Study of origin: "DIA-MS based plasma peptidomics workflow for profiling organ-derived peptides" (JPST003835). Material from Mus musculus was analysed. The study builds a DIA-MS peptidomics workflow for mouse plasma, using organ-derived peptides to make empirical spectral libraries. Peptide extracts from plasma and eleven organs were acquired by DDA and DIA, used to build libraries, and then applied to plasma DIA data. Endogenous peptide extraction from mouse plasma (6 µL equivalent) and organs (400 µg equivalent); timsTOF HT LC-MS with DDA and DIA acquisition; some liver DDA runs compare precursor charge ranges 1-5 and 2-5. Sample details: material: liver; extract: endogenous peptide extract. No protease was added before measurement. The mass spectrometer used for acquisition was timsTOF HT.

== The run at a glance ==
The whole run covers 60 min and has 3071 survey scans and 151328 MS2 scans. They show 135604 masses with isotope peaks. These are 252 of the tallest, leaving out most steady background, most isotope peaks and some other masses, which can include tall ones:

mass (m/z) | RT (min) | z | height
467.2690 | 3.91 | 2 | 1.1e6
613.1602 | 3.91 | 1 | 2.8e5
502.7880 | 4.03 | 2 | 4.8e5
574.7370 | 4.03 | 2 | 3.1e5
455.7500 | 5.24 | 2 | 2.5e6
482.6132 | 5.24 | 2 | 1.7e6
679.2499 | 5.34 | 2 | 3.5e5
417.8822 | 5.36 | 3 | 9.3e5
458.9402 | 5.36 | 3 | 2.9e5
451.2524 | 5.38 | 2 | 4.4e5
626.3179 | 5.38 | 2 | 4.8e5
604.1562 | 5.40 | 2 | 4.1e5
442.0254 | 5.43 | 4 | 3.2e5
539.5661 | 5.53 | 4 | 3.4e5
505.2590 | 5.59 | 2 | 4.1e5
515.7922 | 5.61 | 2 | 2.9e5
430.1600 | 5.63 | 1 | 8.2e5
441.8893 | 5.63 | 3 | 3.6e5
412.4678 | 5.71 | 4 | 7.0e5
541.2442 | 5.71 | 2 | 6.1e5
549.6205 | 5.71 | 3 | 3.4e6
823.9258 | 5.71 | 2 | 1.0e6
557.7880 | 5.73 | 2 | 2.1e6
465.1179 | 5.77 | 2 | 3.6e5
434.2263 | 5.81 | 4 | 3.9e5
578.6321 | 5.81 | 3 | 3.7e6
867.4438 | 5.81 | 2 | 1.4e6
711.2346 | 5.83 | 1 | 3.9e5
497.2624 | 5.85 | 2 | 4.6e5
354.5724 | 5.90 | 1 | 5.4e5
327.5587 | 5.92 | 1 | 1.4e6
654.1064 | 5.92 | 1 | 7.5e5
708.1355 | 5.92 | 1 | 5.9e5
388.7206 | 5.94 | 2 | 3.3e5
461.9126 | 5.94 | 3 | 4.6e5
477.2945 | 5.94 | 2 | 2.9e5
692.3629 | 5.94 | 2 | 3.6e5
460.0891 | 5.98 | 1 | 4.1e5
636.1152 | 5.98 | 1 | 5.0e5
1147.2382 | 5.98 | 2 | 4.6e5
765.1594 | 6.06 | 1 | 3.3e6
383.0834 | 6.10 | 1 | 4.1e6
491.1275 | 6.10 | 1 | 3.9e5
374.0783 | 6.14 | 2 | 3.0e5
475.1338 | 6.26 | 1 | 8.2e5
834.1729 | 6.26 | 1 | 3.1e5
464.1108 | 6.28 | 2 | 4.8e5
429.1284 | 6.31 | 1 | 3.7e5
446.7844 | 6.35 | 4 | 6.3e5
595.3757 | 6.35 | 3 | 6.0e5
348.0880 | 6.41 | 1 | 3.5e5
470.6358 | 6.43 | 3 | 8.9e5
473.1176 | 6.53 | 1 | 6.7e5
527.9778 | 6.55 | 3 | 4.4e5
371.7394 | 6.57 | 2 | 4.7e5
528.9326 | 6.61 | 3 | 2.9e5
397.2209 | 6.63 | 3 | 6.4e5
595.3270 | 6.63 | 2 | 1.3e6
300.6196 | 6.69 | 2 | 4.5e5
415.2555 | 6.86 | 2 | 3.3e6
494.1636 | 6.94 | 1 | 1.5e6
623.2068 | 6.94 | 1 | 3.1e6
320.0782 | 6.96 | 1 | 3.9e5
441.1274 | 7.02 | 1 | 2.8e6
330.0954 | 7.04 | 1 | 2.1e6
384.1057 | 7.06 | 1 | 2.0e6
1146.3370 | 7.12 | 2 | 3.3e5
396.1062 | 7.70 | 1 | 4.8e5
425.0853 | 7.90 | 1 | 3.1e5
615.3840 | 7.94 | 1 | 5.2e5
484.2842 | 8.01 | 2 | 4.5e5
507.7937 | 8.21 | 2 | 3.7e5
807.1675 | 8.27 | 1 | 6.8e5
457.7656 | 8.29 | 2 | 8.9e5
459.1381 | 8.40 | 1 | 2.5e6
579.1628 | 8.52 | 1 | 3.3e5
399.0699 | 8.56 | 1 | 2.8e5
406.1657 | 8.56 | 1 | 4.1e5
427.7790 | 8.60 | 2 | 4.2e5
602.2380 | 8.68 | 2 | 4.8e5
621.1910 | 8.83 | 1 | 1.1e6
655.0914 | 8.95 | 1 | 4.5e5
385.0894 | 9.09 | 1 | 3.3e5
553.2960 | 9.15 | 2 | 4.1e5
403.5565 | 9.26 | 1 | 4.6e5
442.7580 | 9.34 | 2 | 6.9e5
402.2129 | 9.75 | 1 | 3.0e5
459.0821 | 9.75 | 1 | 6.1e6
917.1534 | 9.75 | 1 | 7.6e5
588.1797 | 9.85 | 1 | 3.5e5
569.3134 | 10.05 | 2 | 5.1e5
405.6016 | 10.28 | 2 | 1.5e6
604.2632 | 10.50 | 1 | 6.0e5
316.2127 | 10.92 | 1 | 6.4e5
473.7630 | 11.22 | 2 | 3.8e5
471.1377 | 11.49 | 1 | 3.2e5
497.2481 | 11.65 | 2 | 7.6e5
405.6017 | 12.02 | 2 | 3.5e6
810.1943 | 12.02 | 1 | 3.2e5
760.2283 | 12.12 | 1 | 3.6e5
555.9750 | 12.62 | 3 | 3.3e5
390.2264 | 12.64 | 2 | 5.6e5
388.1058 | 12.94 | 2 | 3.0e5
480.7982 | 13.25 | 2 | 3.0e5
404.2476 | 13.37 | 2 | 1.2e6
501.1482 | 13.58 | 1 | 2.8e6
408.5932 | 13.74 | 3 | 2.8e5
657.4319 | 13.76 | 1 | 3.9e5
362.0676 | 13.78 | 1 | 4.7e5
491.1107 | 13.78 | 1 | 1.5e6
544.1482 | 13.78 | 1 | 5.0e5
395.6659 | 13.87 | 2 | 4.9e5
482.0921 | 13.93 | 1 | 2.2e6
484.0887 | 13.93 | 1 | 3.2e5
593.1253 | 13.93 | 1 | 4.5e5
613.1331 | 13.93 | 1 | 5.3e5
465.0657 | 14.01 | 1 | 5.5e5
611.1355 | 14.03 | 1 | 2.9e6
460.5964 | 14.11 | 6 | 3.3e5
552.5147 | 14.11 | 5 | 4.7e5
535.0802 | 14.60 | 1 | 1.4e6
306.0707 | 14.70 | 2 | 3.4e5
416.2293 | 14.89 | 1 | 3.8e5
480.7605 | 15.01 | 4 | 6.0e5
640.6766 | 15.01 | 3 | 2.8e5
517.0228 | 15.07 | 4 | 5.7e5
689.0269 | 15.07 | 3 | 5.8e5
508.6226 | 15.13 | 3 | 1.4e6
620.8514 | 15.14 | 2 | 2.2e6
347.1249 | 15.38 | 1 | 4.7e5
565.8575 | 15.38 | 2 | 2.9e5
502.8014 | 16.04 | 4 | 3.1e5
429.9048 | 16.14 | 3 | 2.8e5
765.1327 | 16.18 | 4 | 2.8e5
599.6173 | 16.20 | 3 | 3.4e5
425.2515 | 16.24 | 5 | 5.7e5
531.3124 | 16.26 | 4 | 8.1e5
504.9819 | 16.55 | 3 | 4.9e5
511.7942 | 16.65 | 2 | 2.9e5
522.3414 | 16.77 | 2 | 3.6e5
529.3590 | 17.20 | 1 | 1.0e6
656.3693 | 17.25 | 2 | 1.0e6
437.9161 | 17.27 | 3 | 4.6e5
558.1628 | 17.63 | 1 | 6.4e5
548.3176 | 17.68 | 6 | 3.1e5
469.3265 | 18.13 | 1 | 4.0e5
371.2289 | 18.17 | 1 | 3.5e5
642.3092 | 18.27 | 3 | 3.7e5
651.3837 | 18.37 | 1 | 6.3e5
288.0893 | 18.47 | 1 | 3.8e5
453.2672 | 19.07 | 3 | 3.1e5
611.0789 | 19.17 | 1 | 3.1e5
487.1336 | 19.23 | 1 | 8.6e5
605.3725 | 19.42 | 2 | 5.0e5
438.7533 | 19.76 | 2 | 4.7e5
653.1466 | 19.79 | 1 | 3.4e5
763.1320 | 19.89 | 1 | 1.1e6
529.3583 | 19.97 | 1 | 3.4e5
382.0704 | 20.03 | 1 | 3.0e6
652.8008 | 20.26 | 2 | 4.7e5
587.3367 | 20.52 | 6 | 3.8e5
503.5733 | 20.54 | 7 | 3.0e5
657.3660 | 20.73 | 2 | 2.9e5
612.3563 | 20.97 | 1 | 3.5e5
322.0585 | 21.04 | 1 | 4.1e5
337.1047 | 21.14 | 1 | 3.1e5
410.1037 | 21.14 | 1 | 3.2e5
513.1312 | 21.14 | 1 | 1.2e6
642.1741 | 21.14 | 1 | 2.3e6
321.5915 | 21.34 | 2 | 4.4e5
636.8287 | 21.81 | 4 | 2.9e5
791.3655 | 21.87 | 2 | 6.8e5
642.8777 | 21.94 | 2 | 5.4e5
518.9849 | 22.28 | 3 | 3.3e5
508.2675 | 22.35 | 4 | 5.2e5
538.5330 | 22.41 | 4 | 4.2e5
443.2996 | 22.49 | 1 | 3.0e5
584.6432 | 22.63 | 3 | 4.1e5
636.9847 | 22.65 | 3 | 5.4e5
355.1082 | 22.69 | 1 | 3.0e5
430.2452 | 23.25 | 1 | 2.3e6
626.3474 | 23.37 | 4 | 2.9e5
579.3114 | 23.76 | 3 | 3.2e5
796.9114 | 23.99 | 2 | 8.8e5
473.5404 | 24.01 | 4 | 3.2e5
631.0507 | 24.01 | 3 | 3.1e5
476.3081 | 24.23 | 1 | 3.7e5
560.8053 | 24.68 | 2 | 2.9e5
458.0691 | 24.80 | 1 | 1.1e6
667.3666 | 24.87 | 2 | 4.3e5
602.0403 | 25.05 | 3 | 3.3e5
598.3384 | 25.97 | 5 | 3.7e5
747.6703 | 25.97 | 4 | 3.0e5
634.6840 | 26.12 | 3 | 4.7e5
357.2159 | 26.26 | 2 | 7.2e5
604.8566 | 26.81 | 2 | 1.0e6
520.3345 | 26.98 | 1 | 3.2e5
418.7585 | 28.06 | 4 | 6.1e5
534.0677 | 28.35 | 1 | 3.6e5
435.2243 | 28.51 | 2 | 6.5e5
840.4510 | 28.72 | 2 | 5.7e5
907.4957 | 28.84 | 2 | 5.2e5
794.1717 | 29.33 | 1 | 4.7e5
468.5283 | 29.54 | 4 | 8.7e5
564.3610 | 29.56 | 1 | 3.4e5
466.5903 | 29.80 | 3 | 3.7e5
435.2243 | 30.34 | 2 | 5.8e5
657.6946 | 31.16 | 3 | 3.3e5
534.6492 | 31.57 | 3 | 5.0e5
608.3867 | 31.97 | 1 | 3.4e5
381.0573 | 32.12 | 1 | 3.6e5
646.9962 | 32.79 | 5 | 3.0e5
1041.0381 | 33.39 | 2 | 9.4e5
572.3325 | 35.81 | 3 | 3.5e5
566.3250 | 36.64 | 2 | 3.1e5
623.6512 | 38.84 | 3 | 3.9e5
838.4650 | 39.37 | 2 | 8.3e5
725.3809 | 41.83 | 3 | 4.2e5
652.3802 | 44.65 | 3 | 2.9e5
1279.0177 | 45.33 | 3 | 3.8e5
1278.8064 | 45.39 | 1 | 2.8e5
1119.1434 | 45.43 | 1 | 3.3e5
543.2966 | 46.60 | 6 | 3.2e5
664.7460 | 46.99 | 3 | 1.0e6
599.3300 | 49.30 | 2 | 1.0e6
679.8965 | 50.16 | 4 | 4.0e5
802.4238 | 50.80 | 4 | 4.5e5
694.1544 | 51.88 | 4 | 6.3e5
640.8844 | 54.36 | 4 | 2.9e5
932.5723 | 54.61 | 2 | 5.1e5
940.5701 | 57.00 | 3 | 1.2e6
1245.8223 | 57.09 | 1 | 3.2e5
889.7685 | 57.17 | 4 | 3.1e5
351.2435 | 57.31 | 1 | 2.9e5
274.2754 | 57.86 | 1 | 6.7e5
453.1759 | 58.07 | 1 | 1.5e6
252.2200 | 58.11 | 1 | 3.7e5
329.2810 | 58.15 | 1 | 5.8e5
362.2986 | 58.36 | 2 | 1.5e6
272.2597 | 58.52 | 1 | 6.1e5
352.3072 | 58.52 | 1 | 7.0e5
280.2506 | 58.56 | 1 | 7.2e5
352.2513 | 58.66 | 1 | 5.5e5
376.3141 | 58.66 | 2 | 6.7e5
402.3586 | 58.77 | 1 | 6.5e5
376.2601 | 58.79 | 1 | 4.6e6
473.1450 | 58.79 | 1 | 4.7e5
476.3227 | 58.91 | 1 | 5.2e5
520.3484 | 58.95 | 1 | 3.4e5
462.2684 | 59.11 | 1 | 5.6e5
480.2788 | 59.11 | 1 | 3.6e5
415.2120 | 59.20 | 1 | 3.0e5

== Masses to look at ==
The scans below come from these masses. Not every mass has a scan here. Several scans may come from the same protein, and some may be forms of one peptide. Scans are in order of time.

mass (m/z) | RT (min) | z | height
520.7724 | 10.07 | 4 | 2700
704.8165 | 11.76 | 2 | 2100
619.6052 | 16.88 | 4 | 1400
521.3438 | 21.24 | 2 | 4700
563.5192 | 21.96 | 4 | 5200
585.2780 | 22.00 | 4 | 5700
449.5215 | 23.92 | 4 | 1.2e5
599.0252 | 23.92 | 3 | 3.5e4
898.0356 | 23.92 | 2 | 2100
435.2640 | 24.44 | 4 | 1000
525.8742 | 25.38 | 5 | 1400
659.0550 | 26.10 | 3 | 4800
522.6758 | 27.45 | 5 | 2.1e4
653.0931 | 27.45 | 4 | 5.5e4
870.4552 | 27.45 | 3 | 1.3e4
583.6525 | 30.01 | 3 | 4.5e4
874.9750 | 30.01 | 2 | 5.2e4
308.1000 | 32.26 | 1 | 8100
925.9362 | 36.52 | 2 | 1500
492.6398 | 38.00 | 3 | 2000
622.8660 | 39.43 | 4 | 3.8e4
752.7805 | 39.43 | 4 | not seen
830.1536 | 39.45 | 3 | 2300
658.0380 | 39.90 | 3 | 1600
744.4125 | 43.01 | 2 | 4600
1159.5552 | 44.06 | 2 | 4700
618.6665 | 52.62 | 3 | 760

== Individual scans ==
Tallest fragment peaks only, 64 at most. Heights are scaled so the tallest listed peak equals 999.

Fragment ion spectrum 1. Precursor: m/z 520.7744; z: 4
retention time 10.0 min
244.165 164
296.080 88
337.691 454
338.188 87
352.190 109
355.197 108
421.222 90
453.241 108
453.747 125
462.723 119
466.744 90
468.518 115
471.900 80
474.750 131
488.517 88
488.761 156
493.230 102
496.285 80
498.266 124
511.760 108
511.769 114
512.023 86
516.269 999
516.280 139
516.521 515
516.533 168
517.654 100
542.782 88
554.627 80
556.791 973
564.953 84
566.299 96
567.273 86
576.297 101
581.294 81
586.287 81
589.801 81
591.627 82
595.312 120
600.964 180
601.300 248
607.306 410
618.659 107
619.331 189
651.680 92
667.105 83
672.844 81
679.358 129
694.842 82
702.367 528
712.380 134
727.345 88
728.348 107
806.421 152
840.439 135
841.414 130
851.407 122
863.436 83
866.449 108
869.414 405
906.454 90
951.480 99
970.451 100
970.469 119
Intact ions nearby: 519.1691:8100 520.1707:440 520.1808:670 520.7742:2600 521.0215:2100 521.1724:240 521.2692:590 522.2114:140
Sequence: EPLRSHFTPNSRSPTEPK (confidence 90%)
Protein: Homogentisate 1,2-dioxygenase (Hgd, O09173)
Fragment annotation:
244.17,y2
556.79,y10(2+)
607.31,y11(2+)
618.66,y16(3+)
496.29,b4
355.20,y3-H2O
566.30,b5-NH3
702.37,b6-H2O
951.48,b8-NH3
581.29,b10-H2O(2+)
516.27,prec-H2O(4+)
516.52,prec-NH3(4+)

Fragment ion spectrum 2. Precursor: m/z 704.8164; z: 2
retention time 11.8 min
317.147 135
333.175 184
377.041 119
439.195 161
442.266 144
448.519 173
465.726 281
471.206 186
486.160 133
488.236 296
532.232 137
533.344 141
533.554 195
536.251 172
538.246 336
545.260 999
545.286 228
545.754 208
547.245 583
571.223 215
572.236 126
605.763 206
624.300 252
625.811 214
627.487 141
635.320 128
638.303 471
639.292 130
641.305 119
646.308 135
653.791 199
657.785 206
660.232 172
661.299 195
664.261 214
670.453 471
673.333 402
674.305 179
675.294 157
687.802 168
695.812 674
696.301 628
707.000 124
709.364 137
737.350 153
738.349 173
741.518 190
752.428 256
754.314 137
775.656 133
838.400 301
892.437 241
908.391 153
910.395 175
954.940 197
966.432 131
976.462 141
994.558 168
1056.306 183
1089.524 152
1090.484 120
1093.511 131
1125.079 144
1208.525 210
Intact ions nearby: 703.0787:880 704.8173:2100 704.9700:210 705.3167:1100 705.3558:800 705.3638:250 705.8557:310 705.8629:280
Sequence: SIDQGHVTHNWD (confidence 99%)
Protein: Homogentisate 1,2-dioxygenase (Hgd, O09173)
Fragment annotation:
571.22,y4
908.39,y7
547.25,y9(2+)
1208.53,y10
661.30,y11(2+)
737.35,b7
838.40,b8
488.24,b9(2+)
1089.52,b10
545.26,b10(2+)
638.30,b11(2+)
754.31,y6-NH3
538.25,y9-H2O(2+)
536.25,b10-H2O(2+)
709.36,a7
695.81,prec-H2O(2+)
696.30,prec-NH3(2+)

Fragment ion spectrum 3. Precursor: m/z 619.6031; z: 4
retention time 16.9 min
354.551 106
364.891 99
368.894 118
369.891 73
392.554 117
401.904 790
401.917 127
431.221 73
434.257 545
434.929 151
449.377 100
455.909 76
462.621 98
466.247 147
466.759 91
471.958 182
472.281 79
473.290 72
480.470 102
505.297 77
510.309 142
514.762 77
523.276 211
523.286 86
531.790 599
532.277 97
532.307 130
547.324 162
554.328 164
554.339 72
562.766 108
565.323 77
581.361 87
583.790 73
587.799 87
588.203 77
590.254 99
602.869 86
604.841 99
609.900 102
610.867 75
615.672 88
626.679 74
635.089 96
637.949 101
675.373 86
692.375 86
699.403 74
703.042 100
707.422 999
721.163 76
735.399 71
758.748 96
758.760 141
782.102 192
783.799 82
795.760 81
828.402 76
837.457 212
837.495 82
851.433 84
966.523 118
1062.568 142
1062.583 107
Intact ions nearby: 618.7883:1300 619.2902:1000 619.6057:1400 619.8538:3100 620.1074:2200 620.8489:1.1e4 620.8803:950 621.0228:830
Sequence: PKRKKQDQPPPLPQQQQHLAL (confidence 90%)
Protein: Proline-rich protein 3 (Prr3, Q811B5)
Fragment annotation:
837.46,y7
1062.57,y9
531.79,y9(2+)
505.30,b8(2+)
401.90,b10(3+)
434.26,b11(3+)
707.42,b12(2+)
471.96,b12(3+)
782.10,b20(3+)
692.38,y6-NH3
523.28,y9-NH3(2+)

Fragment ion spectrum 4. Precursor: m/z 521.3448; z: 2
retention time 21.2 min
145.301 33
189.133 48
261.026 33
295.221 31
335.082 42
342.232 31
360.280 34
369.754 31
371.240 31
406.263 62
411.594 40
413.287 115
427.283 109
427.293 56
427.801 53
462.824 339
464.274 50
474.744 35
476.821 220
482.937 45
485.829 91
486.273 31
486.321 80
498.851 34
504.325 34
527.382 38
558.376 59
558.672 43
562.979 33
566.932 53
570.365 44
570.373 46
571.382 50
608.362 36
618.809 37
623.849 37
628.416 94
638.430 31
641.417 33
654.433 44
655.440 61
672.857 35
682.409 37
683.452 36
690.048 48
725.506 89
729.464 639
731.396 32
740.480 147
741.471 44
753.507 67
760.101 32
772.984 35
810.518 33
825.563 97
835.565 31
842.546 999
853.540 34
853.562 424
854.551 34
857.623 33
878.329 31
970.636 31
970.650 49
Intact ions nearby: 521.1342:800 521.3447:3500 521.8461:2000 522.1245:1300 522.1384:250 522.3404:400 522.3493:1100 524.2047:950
Sequence: AKITRLGLVA (confidence 99%)
Protein: Beta-1-syntrophin (Sntb1, Q99L88)
Fragment annotation:
628.42,y6
729.46,y7
842.55,y8
970.64,y9
485.83,y9(2+)
570.37,b5
683.45,b6
342.23,b6(2+)
740.48,b7
853.56,b8
427.28,b8(2+)
476.82,b9(2+)
835.57,b8-H2O
825.56,a8
371.24,int(ITR)

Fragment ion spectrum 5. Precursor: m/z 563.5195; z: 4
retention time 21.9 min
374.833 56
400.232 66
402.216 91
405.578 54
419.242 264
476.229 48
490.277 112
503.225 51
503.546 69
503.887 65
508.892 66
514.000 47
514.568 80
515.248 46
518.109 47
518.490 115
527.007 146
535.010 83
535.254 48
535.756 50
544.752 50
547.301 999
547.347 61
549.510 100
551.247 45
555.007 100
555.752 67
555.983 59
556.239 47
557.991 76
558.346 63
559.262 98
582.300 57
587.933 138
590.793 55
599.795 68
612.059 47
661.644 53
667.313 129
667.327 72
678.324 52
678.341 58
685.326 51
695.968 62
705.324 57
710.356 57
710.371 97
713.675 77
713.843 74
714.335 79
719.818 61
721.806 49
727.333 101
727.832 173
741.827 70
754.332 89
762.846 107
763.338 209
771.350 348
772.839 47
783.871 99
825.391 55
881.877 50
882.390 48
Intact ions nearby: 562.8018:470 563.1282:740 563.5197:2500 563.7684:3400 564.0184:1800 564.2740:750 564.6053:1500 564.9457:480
Sequence: NHRYNIERMPDDYGAPRF (confidence 90%)
Protein: rRNA-processing protein FCF1 homolog (Fcf1, Q9CTH6)
Fragment annotation:
419.24,y3
490.28,y4
547.30,y5
710.36,y6
825.39,y7
727.33,y12(2+)
783.87,y13(2+)
667.31,y16(3+)
535.01,y17(4+)
685.33,b5
713.84,b11(2+)
476.23,b11(3+)
771.35,b12(2+)
514.57,b12(3+)
587.93,b14(3+)
402.22,y3-NH3
705.32,b11-NH3(2+)
762.85,b12-NH3(2+)
559.26,prec-NH3(4+)
727.83,y12(2+) iso1

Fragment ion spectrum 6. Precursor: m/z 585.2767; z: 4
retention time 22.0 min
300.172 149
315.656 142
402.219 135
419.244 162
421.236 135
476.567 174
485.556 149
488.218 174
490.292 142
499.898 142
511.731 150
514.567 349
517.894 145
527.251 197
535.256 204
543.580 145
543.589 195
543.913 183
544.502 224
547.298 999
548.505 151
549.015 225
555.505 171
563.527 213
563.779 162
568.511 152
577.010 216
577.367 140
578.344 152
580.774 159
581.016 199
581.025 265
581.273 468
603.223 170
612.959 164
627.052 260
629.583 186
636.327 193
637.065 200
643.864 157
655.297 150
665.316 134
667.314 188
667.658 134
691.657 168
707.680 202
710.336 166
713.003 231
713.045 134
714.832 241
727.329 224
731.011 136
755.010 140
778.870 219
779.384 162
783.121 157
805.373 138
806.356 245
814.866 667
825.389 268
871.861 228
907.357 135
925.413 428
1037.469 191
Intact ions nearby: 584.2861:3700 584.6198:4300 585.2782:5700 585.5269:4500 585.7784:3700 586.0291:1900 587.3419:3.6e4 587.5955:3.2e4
Relative to scan 5, this peptide measures about 87.03 Da heavier. Recurring here: scan 5's y3, y5, y7, y12(2+) and y16(3+). Moved by the same mass, divided by the ion's charge: that scan's b12(2+) to 814.87 (b13(2+) here), b12(3+) to 543.58 (b13(3+) here).
Sequence: SNHRYNIERMPDDYGAPRF (confidence 90%)
Protein: rRNA-processing protein FCF1 homolog (Fcf1, Q9CTH6)
Fragment annotation:
419.24,y3
547.30,y5
825.39,y7
1037.47,y9
727.33,y12(2+)
667.31,y16(3+)
713.00,y17(3+)
814.87,b13(2+)
543.58,b13(3+)
806.36,b13-NH3(2+)
580.77,prec-H2O(4+)
581.02,prec-NH3(4+)
543.91,b13(3+) iso1
581.03,prec-H2O(4+) iso1
581.27,prec-H2O(4+) iso2

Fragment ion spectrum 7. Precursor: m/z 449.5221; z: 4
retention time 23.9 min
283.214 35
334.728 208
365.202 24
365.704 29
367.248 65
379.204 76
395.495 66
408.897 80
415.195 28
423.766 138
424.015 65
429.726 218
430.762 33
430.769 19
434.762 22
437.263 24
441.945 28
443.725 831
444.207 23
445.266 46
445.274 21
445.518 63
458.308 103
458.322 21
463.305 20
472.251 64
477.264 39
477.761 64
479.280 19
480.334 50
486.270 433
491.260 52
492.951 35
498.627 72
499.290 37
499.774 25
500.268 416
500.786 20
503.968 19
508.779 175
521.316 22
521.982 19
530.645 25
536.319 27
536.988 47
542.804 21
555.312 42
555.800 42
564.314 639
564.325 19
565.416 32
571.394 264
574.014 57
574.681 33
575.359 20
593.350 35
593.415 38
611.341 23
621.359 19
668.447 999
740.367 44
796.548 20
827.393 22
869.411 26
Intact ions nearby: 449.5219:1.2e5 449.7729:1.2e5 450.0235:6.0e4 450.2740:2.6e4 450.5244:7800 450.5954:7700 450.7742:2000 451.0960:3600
Sequence: RTVDREELKPIRLLG (confidence 99%)
Protein: Carnitine O-palmitoyltransferase 1, liver isoform (Cpt1a, P97742)
Fragment annotation:
458.31,y4
571.39,y5
668.45,y6
334.73,y6(2+)
796.55,y7
441.95,y11(3+)
472.25,b4
379.20,b6(2+)
443.73,b7(2+)
500.27,b8(2+)
564.31,b9(2+)
408.90,b10(3+)
498.63,b12(3+)
536.32,b13(3+)
574.01,b14(3+)
575.36,y10-H2O(2+)
740.37,b6-NH3
869.41,b7-NH3
491.26,b8-H2O(2+)
555.31,b9-H2O(2+)
555.80,b9-NH3(2+)
445.27,prec-NH3(4+)
367.25,int(PIR)
415.20,int(REE)
480.33,int(PIRL)
593.42,int(PIRLL)
445.52,prec-NH3(4+) iso1

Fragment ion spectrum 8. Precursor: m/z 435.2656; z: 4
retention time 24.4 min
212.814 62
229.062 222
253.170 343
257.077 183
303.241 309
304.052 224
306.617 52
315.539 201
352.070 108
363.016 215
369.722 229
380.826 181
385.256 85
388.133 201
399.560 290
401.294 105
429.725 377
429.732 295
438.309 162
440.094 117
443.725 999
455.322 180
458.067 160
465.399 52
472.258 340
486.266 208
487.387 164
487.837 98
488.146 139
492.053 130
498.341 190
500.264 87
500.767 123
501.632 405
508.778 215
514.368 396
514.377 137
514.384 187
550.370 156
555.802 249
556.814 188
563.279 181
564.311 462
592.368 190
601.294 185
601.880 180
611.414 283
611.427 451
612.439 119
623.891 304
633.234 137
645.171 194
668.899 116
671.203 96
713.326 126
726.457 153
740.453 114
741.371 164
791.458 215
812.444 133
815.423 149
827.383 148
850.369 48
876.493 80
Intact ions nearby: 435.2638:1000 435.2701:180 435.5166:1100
Compared with scan 7, this peptide measures about 57.03 Da lighter. The peaks in common include that scan's b4, b7(2+), b8(2+) and b9(2+). Shifted by that mass: scan 7's y5 to 514.37 (y4 here), y6 to 611.43 (y5 here).
Sequence: RTVDREELKPIRLL (confidence 99%)
Protein: Carnitine O-palmitoyltransferase 1, liver isoform (Cpt1a, P97742)
Fragment annotation:
401.29,y3
514.37,y4
611.43,y5
791.46,y13(2+)
472.26,b4
443.73,b7(2+)
500.26,b8(2+)
564.31,b9(2+)
555.80,b9-NH3(2+)

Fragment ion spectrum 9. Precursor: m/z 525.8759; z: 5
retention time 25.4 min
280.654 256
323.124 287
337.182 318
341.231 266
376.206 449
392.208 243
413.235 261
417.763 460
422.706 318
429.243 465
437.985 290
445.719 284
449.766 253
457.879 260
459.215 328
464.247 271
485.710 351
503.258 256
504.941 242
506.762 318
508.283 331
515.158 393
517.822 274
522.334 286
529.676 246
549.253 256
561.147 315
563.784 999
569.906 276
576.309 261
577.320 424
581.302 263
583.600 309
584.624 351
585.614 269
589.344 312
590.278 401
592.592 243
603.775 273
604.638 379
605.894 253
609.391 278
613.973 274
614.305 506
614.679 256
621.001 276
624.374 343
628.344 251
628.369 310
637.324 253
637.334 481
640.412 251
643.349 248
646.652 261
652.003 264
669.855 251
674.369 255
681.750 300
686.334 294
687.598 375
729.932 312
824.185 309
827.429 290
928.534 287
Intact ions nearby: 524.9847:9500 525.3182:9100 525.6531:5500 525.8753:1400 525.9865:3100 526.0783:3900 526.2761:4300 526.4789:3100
Sequence: KEWLRSPDNPM[+15.9949]NQRALPFNAPK (confidence 90%)
Protein: Coiled-coil domain-containing protein 124 (Ccdc124, Q9D8X2)
Fragment annotation:
429.24,y4
576.31,y5
337.18,y6(2+)
628.34,y11(2+)
506.76,b8(2+)
563.78,b9(2+)
590.28,b14(3+)
613.97,b15(3+)
392.21,b6-NH3(2+)
614.31,b15(3+) iso1

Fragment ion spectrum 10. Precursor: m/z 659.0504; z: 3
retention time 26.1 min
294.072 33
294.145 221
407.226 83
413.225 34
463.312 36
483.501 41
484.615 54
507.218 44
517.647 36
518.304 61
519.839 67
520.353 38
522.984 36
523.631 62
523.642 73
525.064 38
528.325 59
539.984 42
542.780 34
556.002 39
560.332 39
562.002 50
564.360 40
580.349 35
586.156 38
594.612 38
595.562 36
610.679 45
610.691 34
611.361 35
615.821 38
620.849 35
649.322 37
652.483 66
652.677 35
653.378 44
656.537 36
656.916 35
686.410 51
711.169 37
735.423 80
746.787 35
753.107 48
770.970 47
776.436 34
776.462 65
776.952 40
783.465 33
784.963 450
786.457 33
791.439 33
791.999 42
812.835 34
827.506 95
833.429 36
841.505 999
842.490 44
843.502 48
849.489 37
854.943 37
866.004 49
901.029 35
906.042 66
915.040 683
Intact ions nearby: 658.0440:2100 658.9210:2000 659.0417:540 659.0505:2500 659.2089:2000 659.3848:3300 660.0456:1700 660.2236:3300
Sequence: ALRITKNKLSDQTVLFQ (confidence 90%)
Protein: NADP-dependent malic enzyme (Me1, P06801)
Fragment annotation:
294.15,y2
407.23,y3
519.84,b9(2+)
735.42,b13(2+)
784.96,b14(2+)
841.51,b15(2+)
915.04,b16(2+)
776.44,b14-NH3(2+)
906.04,b16-H2O(2+)
653.38,prec-NH3(3+)

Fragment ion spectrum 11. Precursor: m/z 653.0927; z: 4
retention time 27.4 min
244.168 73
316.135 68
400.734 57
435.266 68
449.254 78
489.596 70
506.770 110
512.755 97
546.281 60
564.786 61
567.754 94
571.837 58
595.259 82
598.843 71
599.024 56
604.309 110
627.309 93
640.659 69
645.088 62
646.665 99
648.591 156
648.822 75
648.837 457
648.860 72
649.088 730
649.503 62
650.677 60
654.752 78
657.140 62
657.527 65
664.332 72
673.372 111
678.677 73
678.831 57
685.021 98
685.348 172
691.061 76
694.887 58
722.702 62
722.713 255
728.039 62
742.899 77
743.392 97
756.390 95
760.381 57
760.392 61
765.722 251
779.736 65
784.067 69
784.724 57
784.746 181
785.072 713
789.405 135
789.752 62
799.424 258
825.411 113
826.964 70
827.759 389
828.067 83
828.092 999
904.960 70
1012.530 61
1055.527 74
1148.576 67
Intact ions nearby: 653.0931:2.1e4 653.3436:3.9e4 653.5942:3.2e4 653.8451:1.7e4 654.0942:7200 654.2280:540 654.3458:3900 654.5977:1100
Sequence: KEWLRSPDNPMNQRALPFNAPK (confidence 90%)
Protein: Coiled-coil domain-containing protein 124 (Ccdc124, Q9D8X2)
Fragment annotation:
244.17,y2
673.37,y6
799.42,y14(2+)
685.02,y18(3+)
722.71,y19(3+)
784.75,y20(3+)
827.76,y21(3+)
449.25,b7(2+)
1012.53,b8
506.77,b8(2+)
765.72,b19(3+)
789.41,b20(3+)
648.59,prec-H2O(4+)
648.84,prec-NH3(4+)
627.31,int(PMNQR)
649.09,prec-NH3(4+) iso1
828.09,y21(3+) iso1

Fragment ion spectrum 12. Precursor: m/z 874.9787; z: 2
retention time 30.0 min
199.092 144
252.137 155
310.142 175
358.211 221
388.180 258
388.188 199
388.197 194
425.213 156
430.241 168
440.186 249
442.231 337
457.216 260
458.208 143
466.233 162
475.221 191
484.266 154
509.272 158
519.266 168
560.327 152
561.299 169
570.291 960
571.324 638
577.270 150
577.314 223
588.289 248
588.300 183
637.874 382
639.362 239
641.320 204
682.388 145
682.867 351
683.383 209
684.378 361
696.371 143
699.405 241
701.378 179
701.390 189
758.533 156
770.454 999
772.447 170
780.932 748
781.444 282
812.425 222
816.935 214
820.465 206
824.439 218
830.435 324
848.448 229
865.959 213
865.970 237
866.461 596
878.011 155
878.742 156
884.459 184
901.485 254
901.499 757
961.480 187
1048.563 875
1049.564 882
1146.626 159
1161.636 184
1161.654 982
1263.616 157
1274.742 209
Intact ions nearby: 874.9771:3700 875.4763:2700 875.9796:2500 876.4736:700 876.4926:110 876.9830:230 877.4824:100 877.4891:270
Sequence: TSAQSILFMAKVNNPK (confidence 99%)
Protein: Serine protease inhibitor A3K (Serpina3k, P07759)
Fragment annotation:
358.21,y3
571.32,y5
699.41,y6
770.45,y7
901.49,y8
1048.56,y9
1161.64,y10
1274.74,y11
637.87,y11(2+)
780.93,y14(2+)
824.44,y15(2+)
388.18,b4
475.22,b5
588.30,b6
701.38,b7
848.45,b8
639.36,b12(2+)
696.37,b13(2+)
682.39,y6-NH3
884.46,y8-NH3
570.29,b6-H2O
683.38,b7-H2O
830.44,b8-H2O
961.48,b9-H2O
865.97,prec-H2O(2+)
866.46,prec-NH3(2+)
425.21,int(VNNP)
1049.56,y9 iso1

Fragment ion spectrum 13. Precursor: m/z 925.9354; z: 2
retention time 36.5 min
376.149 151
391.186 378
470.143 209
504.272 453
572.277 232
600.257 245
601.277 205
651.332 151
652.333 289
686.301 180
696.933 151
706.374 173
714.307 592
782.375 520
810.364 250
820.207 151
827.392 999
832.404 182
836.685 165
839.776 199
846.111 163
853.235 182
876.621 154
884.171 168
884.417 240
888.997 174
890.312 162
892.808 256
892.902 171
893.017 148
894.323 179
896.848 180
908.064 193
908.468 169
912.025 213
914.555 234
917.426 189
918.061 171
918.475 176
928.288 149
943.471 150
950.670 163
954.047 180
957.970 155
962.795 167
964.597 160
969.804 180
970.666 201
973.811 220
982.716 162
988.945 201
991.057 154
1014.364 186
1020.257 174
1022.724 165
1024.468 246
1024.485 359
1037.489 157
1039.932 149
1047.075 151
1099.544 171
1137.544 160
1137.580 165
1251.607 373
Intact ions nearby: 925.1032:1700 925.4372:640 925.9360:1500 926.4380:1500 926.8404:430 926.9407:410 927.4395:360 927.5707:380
Sequence: DQDQINIGNAMFIEKD (confidence 99%)
Protein: Serine protease inhibitor A3K (Serpina3k, P07759) (or a close relative)
Fragment annotation:
391.19,y3
504.27,y4
651.33,y5
782.38,y6
1024.49,y9
1137.54,y10
1251.61,y11
600.26,b5
714.31,b6
827.39,b7
884.42,b8
470.14,b4-NH3
810.36,b7-NH3
917.43,prec-NH3(2+)

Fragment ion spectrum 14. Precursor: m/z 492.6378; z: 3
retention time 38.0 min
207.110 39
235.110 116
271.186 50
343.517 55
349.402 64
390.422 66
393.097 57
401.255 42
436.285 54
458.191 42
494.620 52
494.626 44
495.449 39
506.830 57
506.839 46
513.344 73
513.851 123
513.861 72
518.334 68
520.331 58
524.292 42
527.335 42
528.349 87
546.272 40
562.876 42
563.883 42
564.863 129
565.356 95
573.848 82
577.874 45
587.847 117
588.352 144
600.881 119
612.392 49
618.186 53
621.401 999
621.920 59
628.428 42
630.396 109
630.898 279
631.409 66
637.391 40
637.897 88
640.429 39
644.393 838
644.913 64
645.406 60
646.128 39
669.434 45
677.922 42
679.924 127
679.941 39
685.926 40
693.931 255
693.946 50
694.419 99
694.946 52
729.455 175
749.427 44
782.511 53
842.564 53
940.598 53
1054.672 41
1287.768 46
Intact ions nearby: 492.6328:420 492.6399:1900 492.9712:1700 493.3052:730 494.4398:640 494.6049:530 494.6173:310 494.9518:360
Relative to scan 4, this peptide measures about 434.22 Da heavier. Shared peaks include scan 4's y7. Moved by the same mass, divided by the ion's charge: scan 4's b8 to 1287.77 (b12 here), b8(2+) to 644.39 (b12(2+) here), b9(2+) to 693.93 (b13(2+) here).
Sequence: SFLSAKITRLGLVA (confidence 99%)
Protein: Beta-1-syntrophin (Sntb1, Q99L88)
Fragment annotation:
729.46,y7
564.86,y11(2+)
621.40,y12(2+)
694.95,y13(2+)
235.11,b2
587.85,b11(2+)
1287.77,b12
644.39,b12(2+)
693.93,b13(2+)
612.39,y12-H2O(2+)
685.93,y13-H2O(2+)
207.11,a2
588.35,b11(2+) iso1

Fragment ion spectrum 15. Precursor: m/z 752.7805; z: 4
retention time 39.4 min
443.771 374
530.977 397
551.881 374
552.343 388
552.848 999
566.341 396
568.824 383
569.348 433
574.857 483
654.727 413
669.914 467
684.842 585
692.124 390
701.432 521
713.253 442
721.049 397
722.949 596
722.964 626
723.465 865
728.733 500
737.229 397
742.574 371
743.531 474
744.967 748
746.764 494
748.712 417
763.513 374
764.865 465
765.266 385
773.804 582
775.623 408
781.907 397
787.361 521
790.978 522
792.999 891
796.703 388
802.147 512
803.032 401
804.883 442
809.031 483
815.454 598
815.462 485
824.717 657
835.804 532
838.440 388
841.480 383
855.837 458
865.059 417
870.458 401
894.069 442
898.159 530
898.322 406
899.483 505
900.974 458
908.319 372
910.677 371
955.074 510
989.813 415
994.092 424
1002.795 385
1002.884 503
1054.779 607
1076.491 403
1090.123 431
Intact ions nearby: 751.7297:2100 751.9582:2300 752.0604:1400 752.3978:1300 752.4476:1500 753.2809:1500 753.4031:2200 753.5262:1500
Sequence: no reliable match

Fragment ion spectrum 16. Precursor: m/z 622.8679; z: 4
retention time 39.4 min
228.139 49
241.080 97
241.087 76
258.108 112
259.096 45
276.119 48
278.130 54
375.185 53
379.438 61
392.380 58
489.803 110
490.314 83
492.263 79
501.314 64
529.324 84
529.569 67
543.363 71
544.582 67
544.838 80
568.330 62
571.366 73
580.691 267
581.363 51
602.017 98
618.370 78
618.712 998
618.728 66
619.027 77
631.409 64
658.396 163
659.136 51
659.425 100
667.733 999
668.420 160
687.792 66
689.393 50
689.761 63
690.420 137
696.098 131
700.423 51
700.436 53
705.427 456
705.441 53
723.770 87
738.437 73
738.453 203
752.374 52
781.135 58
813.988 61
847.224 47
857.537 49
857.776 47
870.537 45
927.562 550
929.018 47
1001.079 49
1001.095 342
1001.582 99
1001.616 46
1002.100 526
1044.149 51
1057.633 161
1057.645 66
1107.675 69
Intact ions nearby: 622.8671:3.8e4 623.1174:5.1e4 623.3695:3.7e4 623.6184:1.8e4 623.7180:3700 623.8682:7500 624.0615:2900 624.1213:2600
Sequence: GRSIKKAFLSPRTALINFLVQE (confidence 90%)
Protein: Probable leucine--tRNA ligase, mitochondrial (Lars2, Q8VDC0)
Fragment annotation:
276.12,y2
375.19,y3
1001.62,b9
501.31,b9(2+)
544.84,b10(2+)
813.99,b15(2+)
870.54,b16(2+)
580.69,b16(3+)
927.56,b17(2+)
618.71,b17(3+)
1001.10,b18(2+)
667.73,b18(3+)
1057.63,b19(2+)
705.43,b19(3+)
738.45,b20(3+)
781.14,b21(3+)
258.11,y2-H2O
259.10,y2-NH3
618.37,prec-H2O(4+)

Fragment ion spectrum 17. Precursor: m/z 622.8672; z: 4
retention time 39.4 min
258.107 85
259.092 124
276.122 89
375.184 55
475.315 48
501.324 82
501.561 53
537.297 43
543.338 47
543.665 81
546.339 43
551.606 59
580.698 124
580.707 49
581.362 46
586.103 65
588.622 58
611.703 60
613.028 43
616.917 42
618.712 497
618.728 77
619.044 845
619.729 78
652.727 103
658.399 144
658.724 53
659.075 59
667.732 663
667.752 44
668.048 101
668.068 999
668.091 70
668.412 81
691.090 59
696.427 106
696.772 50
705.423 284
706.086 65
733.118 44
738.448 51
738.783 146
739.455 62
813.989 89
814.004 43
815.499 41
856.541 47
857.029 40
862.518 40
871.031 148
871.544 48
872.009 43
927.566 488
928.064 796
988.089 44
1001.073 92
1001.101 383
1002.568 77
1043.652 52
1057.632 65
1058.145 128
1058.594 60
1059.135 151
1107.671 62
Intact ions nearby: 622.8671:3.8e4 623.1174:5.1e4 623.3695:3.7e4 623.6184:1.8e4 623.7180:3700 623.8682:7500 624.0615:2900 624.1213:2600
Same precursor as scan 16 and at about the same time. The peaks in common include that scan's b17(3+), b18(2+), b18(3+), b19(2+), b19(3+), b20(3+), y2 and y3.
Sequence: GRSIKKAFLSPRTALINFLVQE (confidence 90%)
Protein: Probable leucine--tRNA ligase, mitochondrial (Lars2, Q8VDC0)
Fragment annotation:
276.12,y2
375.18,y3
501.32,b9(2+)
813.99,b15(2+)
580.70,b16(3+)
927.57,b17(2+)
618.71,b17(3+)
1001.10,b18(2+)
667.73,b18(3+)
1057.63,b19(2+)
705.42,b19(3+)
738.45,b20(3+)
258.11,y2-H2O
259.09,y2-NH3
619.04,b17(3+) iso1
668.07,b18(3+) iso1
928.06,b17(2+) iso1

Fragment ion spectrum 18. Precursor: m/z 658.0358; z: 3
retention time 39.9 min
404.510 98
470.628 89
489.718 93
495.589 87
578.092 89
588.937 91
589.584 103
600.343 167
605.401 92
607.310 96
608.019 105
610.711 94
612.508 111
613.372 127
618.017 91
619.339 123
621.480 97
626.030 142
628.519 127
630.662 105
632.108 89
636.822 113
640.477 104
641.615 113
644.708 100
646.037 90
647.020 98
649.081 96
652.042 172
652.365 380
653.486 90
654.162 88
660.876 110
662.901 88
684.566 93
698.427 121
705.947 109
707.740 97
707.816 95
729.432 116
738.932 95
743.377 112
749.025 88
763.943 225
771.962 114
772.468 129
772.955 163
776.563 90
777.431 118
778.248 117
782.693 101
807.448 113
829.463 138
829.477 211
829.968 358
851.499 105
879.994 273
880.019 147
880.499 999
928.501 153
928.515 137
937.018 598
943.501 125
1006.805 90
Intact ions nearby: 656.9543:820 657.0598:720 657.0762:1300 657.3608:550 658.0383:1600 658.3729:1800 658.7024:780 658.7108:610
Sequence: VNTDFAFSLYKKLALKN (confidence 90%)
Protein: Serine protease inhibitor A3K (Serpina3k, P07759)
Fragment annotation:
662.90,y11(2+)
698.43,y12(2+)
771.96,y13(2+)
829.46,y14(2+)
879.99,y15(2+)
937.02,y16(2+)
928.50,y16-NH3(2+)
652.04,prec-H2O(3+)
652.37,prec-NH3(3+)
772.47,y13(2+) iso1

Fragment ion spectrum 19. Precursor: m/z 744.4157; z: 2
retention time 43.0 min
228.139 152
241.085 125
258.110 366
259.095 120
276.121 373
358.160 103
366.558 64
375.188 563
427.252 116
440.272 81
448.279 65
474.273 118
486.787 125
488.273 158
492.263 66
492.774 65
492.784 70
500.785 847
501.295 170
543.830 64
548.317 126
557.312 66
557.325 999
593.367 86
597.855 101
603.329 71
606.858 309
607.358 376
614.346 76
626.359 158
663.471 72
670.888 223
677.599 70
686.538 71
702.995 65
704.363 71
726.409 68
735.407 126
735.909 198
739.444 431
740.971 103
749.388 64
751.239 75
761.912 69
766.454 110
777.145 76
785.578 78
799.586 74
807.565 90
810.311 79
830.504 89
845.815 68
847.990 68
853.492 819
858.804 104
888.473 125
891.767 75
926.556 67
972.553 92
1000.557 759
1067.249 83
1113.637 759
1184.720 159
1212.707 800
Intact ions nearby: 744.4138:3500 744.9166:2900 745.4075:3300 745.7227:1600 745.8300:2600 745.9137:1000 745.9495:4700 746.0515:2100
Compared with scan 17, this peptide measures about 1000.62 Da lighter. Shared peaks include that scan's y2 and y3. Moved by the same mass, divided by the ion's charge: scan 17's b17(2+) to 427.25 (b8(2+) here), b18(2+) to 500.79 (b9(2+) here), b19(2+) to 557.33 (b10(2+) here).
Sequence: SPRTALINFLVQE (confidence 99%)
Protein: Probable leucine--tRNA ligase, mitochondrial (Lars2, Q8VDC0)
Fragment annotation:
276.12,y2
375.19,y3
488.27,y4
749.39,y6
626.36,b6
739.44,b7
853.49,b8
427.25,b8(2+)
1000.56,b9
500.79,b9(2+)
1113.64,b10
557.33,b10(2+)
1212.71,b11
606.86,b11(2+)
670.89,b12(2+)
258.11,y2-H2O
259.10,y2-NH3
358.16,y3-NH3
492.26,b9-NH3(2+)
548.32,b10-H2O(2+)
597.86,b11-H2O(2+)
1184.72,a11
735.41,prec-H2O(2+)
735.91,prec-NH3(2+)
474.27,int(NFLV)
607.36,b11(2+) iso1

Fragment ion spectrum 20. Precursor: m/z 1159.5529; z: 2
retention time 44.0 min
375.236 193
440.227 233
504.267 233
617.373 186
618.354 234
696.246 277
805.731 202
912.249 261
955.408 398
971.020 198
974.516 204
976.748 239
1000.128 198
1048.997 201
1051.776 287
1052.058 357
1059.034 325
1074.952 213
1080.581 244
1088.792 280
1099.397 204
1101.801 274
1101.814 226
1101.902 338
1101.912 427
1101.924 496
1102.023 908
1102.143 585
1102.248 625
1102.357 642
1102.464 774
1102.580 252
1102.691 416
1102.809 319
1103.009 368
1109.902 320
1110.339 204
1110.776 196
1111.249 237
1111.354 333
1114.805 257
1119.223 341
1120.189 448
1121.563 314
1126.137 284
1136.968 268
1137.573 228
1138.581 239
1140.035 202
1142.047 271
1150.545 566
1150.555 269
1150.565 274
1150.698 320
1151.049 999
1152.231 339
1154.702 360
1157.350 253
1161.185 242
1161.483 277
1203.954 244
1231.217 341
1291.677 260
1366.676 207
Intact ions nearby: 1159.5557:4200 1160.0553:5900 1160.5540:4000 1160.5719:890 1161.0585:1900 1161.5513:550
Sequence: QPEDQDQINIGNAMFIEKDL (confidence 60%) or something else (confidence 40%)
Protein: Serine protease inhibitor A3K (Serpina3k, P07759) (or a close relative), if the peptide is right
Fragment annotation:
504.27,y4
1137.57,y10
696.25,b6-NH3
1150.55,prec-H2O(2+)
1151.05,prec-NH3(2+)
1138.58,y10 iso1

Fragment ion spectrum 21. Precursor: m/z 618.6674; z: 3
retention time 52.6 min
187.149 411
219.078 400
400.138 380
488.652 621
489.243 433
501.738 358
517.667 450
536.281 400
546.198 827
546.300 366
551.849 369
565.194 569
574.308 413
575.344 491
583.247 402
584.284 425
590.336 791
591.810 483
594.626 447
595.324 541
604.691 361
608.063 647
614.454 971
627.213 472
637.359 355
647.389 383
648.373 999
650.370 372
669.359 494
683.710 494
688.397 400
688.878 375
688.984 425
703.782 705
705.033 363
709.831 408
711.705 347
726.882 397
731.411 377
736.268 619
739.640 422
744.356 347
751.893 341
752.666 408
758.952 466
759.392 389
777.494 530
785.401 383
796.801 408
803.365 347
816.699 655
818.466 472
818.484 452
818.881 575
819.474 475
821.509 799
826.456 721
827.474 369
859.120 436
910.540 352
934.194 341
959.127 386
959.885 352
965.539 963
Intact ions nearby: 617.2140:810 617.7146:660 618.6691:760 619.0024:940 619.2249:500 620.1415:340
Sequence: AMMDIITLFGLTANSKK (confidence 90%)
Protein: Carnitine O-palmitoyltransferase 1, liver isoform (Cpt1a, P97742)
Fragment annotation:
648.37,y6
818.47,y8
965.54,y9
590.34,y11(2+)
826.46,y15(2+)
819.47,y8 iso1

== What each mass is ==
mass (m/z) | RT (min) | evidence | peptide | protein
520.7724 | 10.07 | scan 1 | EPLRSHFTPNSRSPTEPK | Hgd
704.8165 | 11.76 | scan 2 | SIDQGHVTHNWD | Hgd
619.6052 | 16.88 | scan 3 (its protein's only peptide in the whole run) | PKRKKQDQPPPLPQQQQHLAL | Prr3 (rests on one peptide)
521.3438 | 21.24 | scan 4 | AKITRLGLVA | Sntb1
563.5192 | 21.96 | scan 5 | NHRYNIERMPDDYGAPRF | Fcf1
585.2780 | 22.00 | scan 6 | SNHRYNIERMPDDYGAPRF | Fcf1
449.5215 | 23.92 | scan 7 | RTVDREELKPIRLLG | Cpt1a
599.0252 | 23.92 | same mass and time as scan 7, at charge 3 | RTVDREELKPIRLLG | Cpt1a
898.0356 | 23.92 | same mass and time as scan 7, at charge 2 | RTVDREELKPIRLLG | Cpt1a
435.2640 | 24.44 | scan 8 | RTVDREELKPIRLL | Cpt1a
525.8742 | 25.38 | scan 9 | KEWLRSPDNPM[+15.9949]NQRALPFNAPK | Ccdc124
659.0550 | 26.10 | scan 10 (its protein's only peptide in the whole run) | ALRITKNKLSDQTVLFQ | Me1 (rests on one peptide)
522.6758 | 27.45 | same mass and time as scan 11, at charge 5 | KEWLRSPDNPMNQRALPFNAPK | Ccdc124
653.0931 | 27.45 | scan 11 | KEWLRSPDNPMNQRALPFNAPK | Ccdc124
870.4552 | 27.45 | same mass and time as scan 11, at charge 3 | KEWLRSPDNPMNQRALPFNAPK | Ccdc124
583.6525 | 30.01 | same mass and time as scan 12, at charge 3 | TSAQSILFMAKVNNPK | Serpina3k
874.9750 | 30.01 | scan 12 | TSAQSILFMAKVNNPK | Serpina3k
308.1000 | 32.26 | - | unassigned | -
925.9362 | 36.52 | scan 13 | DQDQINIGNAMFIEKD | Serpina3k (or a close relative)
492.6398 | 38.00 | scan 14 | SFLSAKITRLGLVA | Sntb1
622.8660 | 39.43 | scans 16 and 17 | GRSIKKAFLSPRTALINFLVQE | Lars2
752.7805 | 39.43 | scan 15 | unassigned | -
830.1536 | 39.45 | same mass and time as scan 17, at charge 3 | GRSIKKAFLSPRTALINFLVQE | Lars2
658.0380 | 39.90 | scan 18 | VNTDFAFSLYKKLALKN | Serpina3k
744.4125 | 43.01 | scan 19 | SPRTALINFLVQE | Lars2
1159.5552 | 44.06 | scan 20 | QPEDQDQINIGNAMFIEKDL (uncertain) | Serpina3k (or a close relative), if the peptide is right
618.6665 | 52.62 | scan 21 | AMMDIITLFGLTANSKK | Cpt1a

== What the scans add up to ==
- Scans 1 and 2: 2 peptides of Homogentisate 1,2-dioxygenase (Hgd, O09173). These scans cover residues 75-86 and 428-445 of its 445 residues.
- Scans 4 and 14: 2 peptides of Beta-1-syntrophin (Sntb1, Q99L88). These scans cover residues 524-537 of its 537 residues.
- Scans 5 and 6: 2 peptides of rRNA-processing protein FCF1 homolog (Fcf1, Q9CTH6). These scans cover residues 180-198 of its 198 residues.
- Scans 7, 8 and 21: 3 peptides of Carnitine O-palmitoyltransferase 1, liver isoform (Cpt1a, P97742). These scans cover residues 284-298 and 757-773 of its 773 residues.
- Scans 12, 13 and 18: 3 peptides of Serine protease inhibitor A3K (Serpina3k, P07759). These scans cover residues 51-67, 130-145 and 403-418 of its 418 residues. 1 of the peptides could also come from a close relative. Scan 20 may belong here too.
- Scans 16, 17 and 19: 2 peptides of Probable leucine--tRNA ligase, mitochondrial (Lars2, Q8VDC0). These scans cover residues 881-902 of its 902 residues.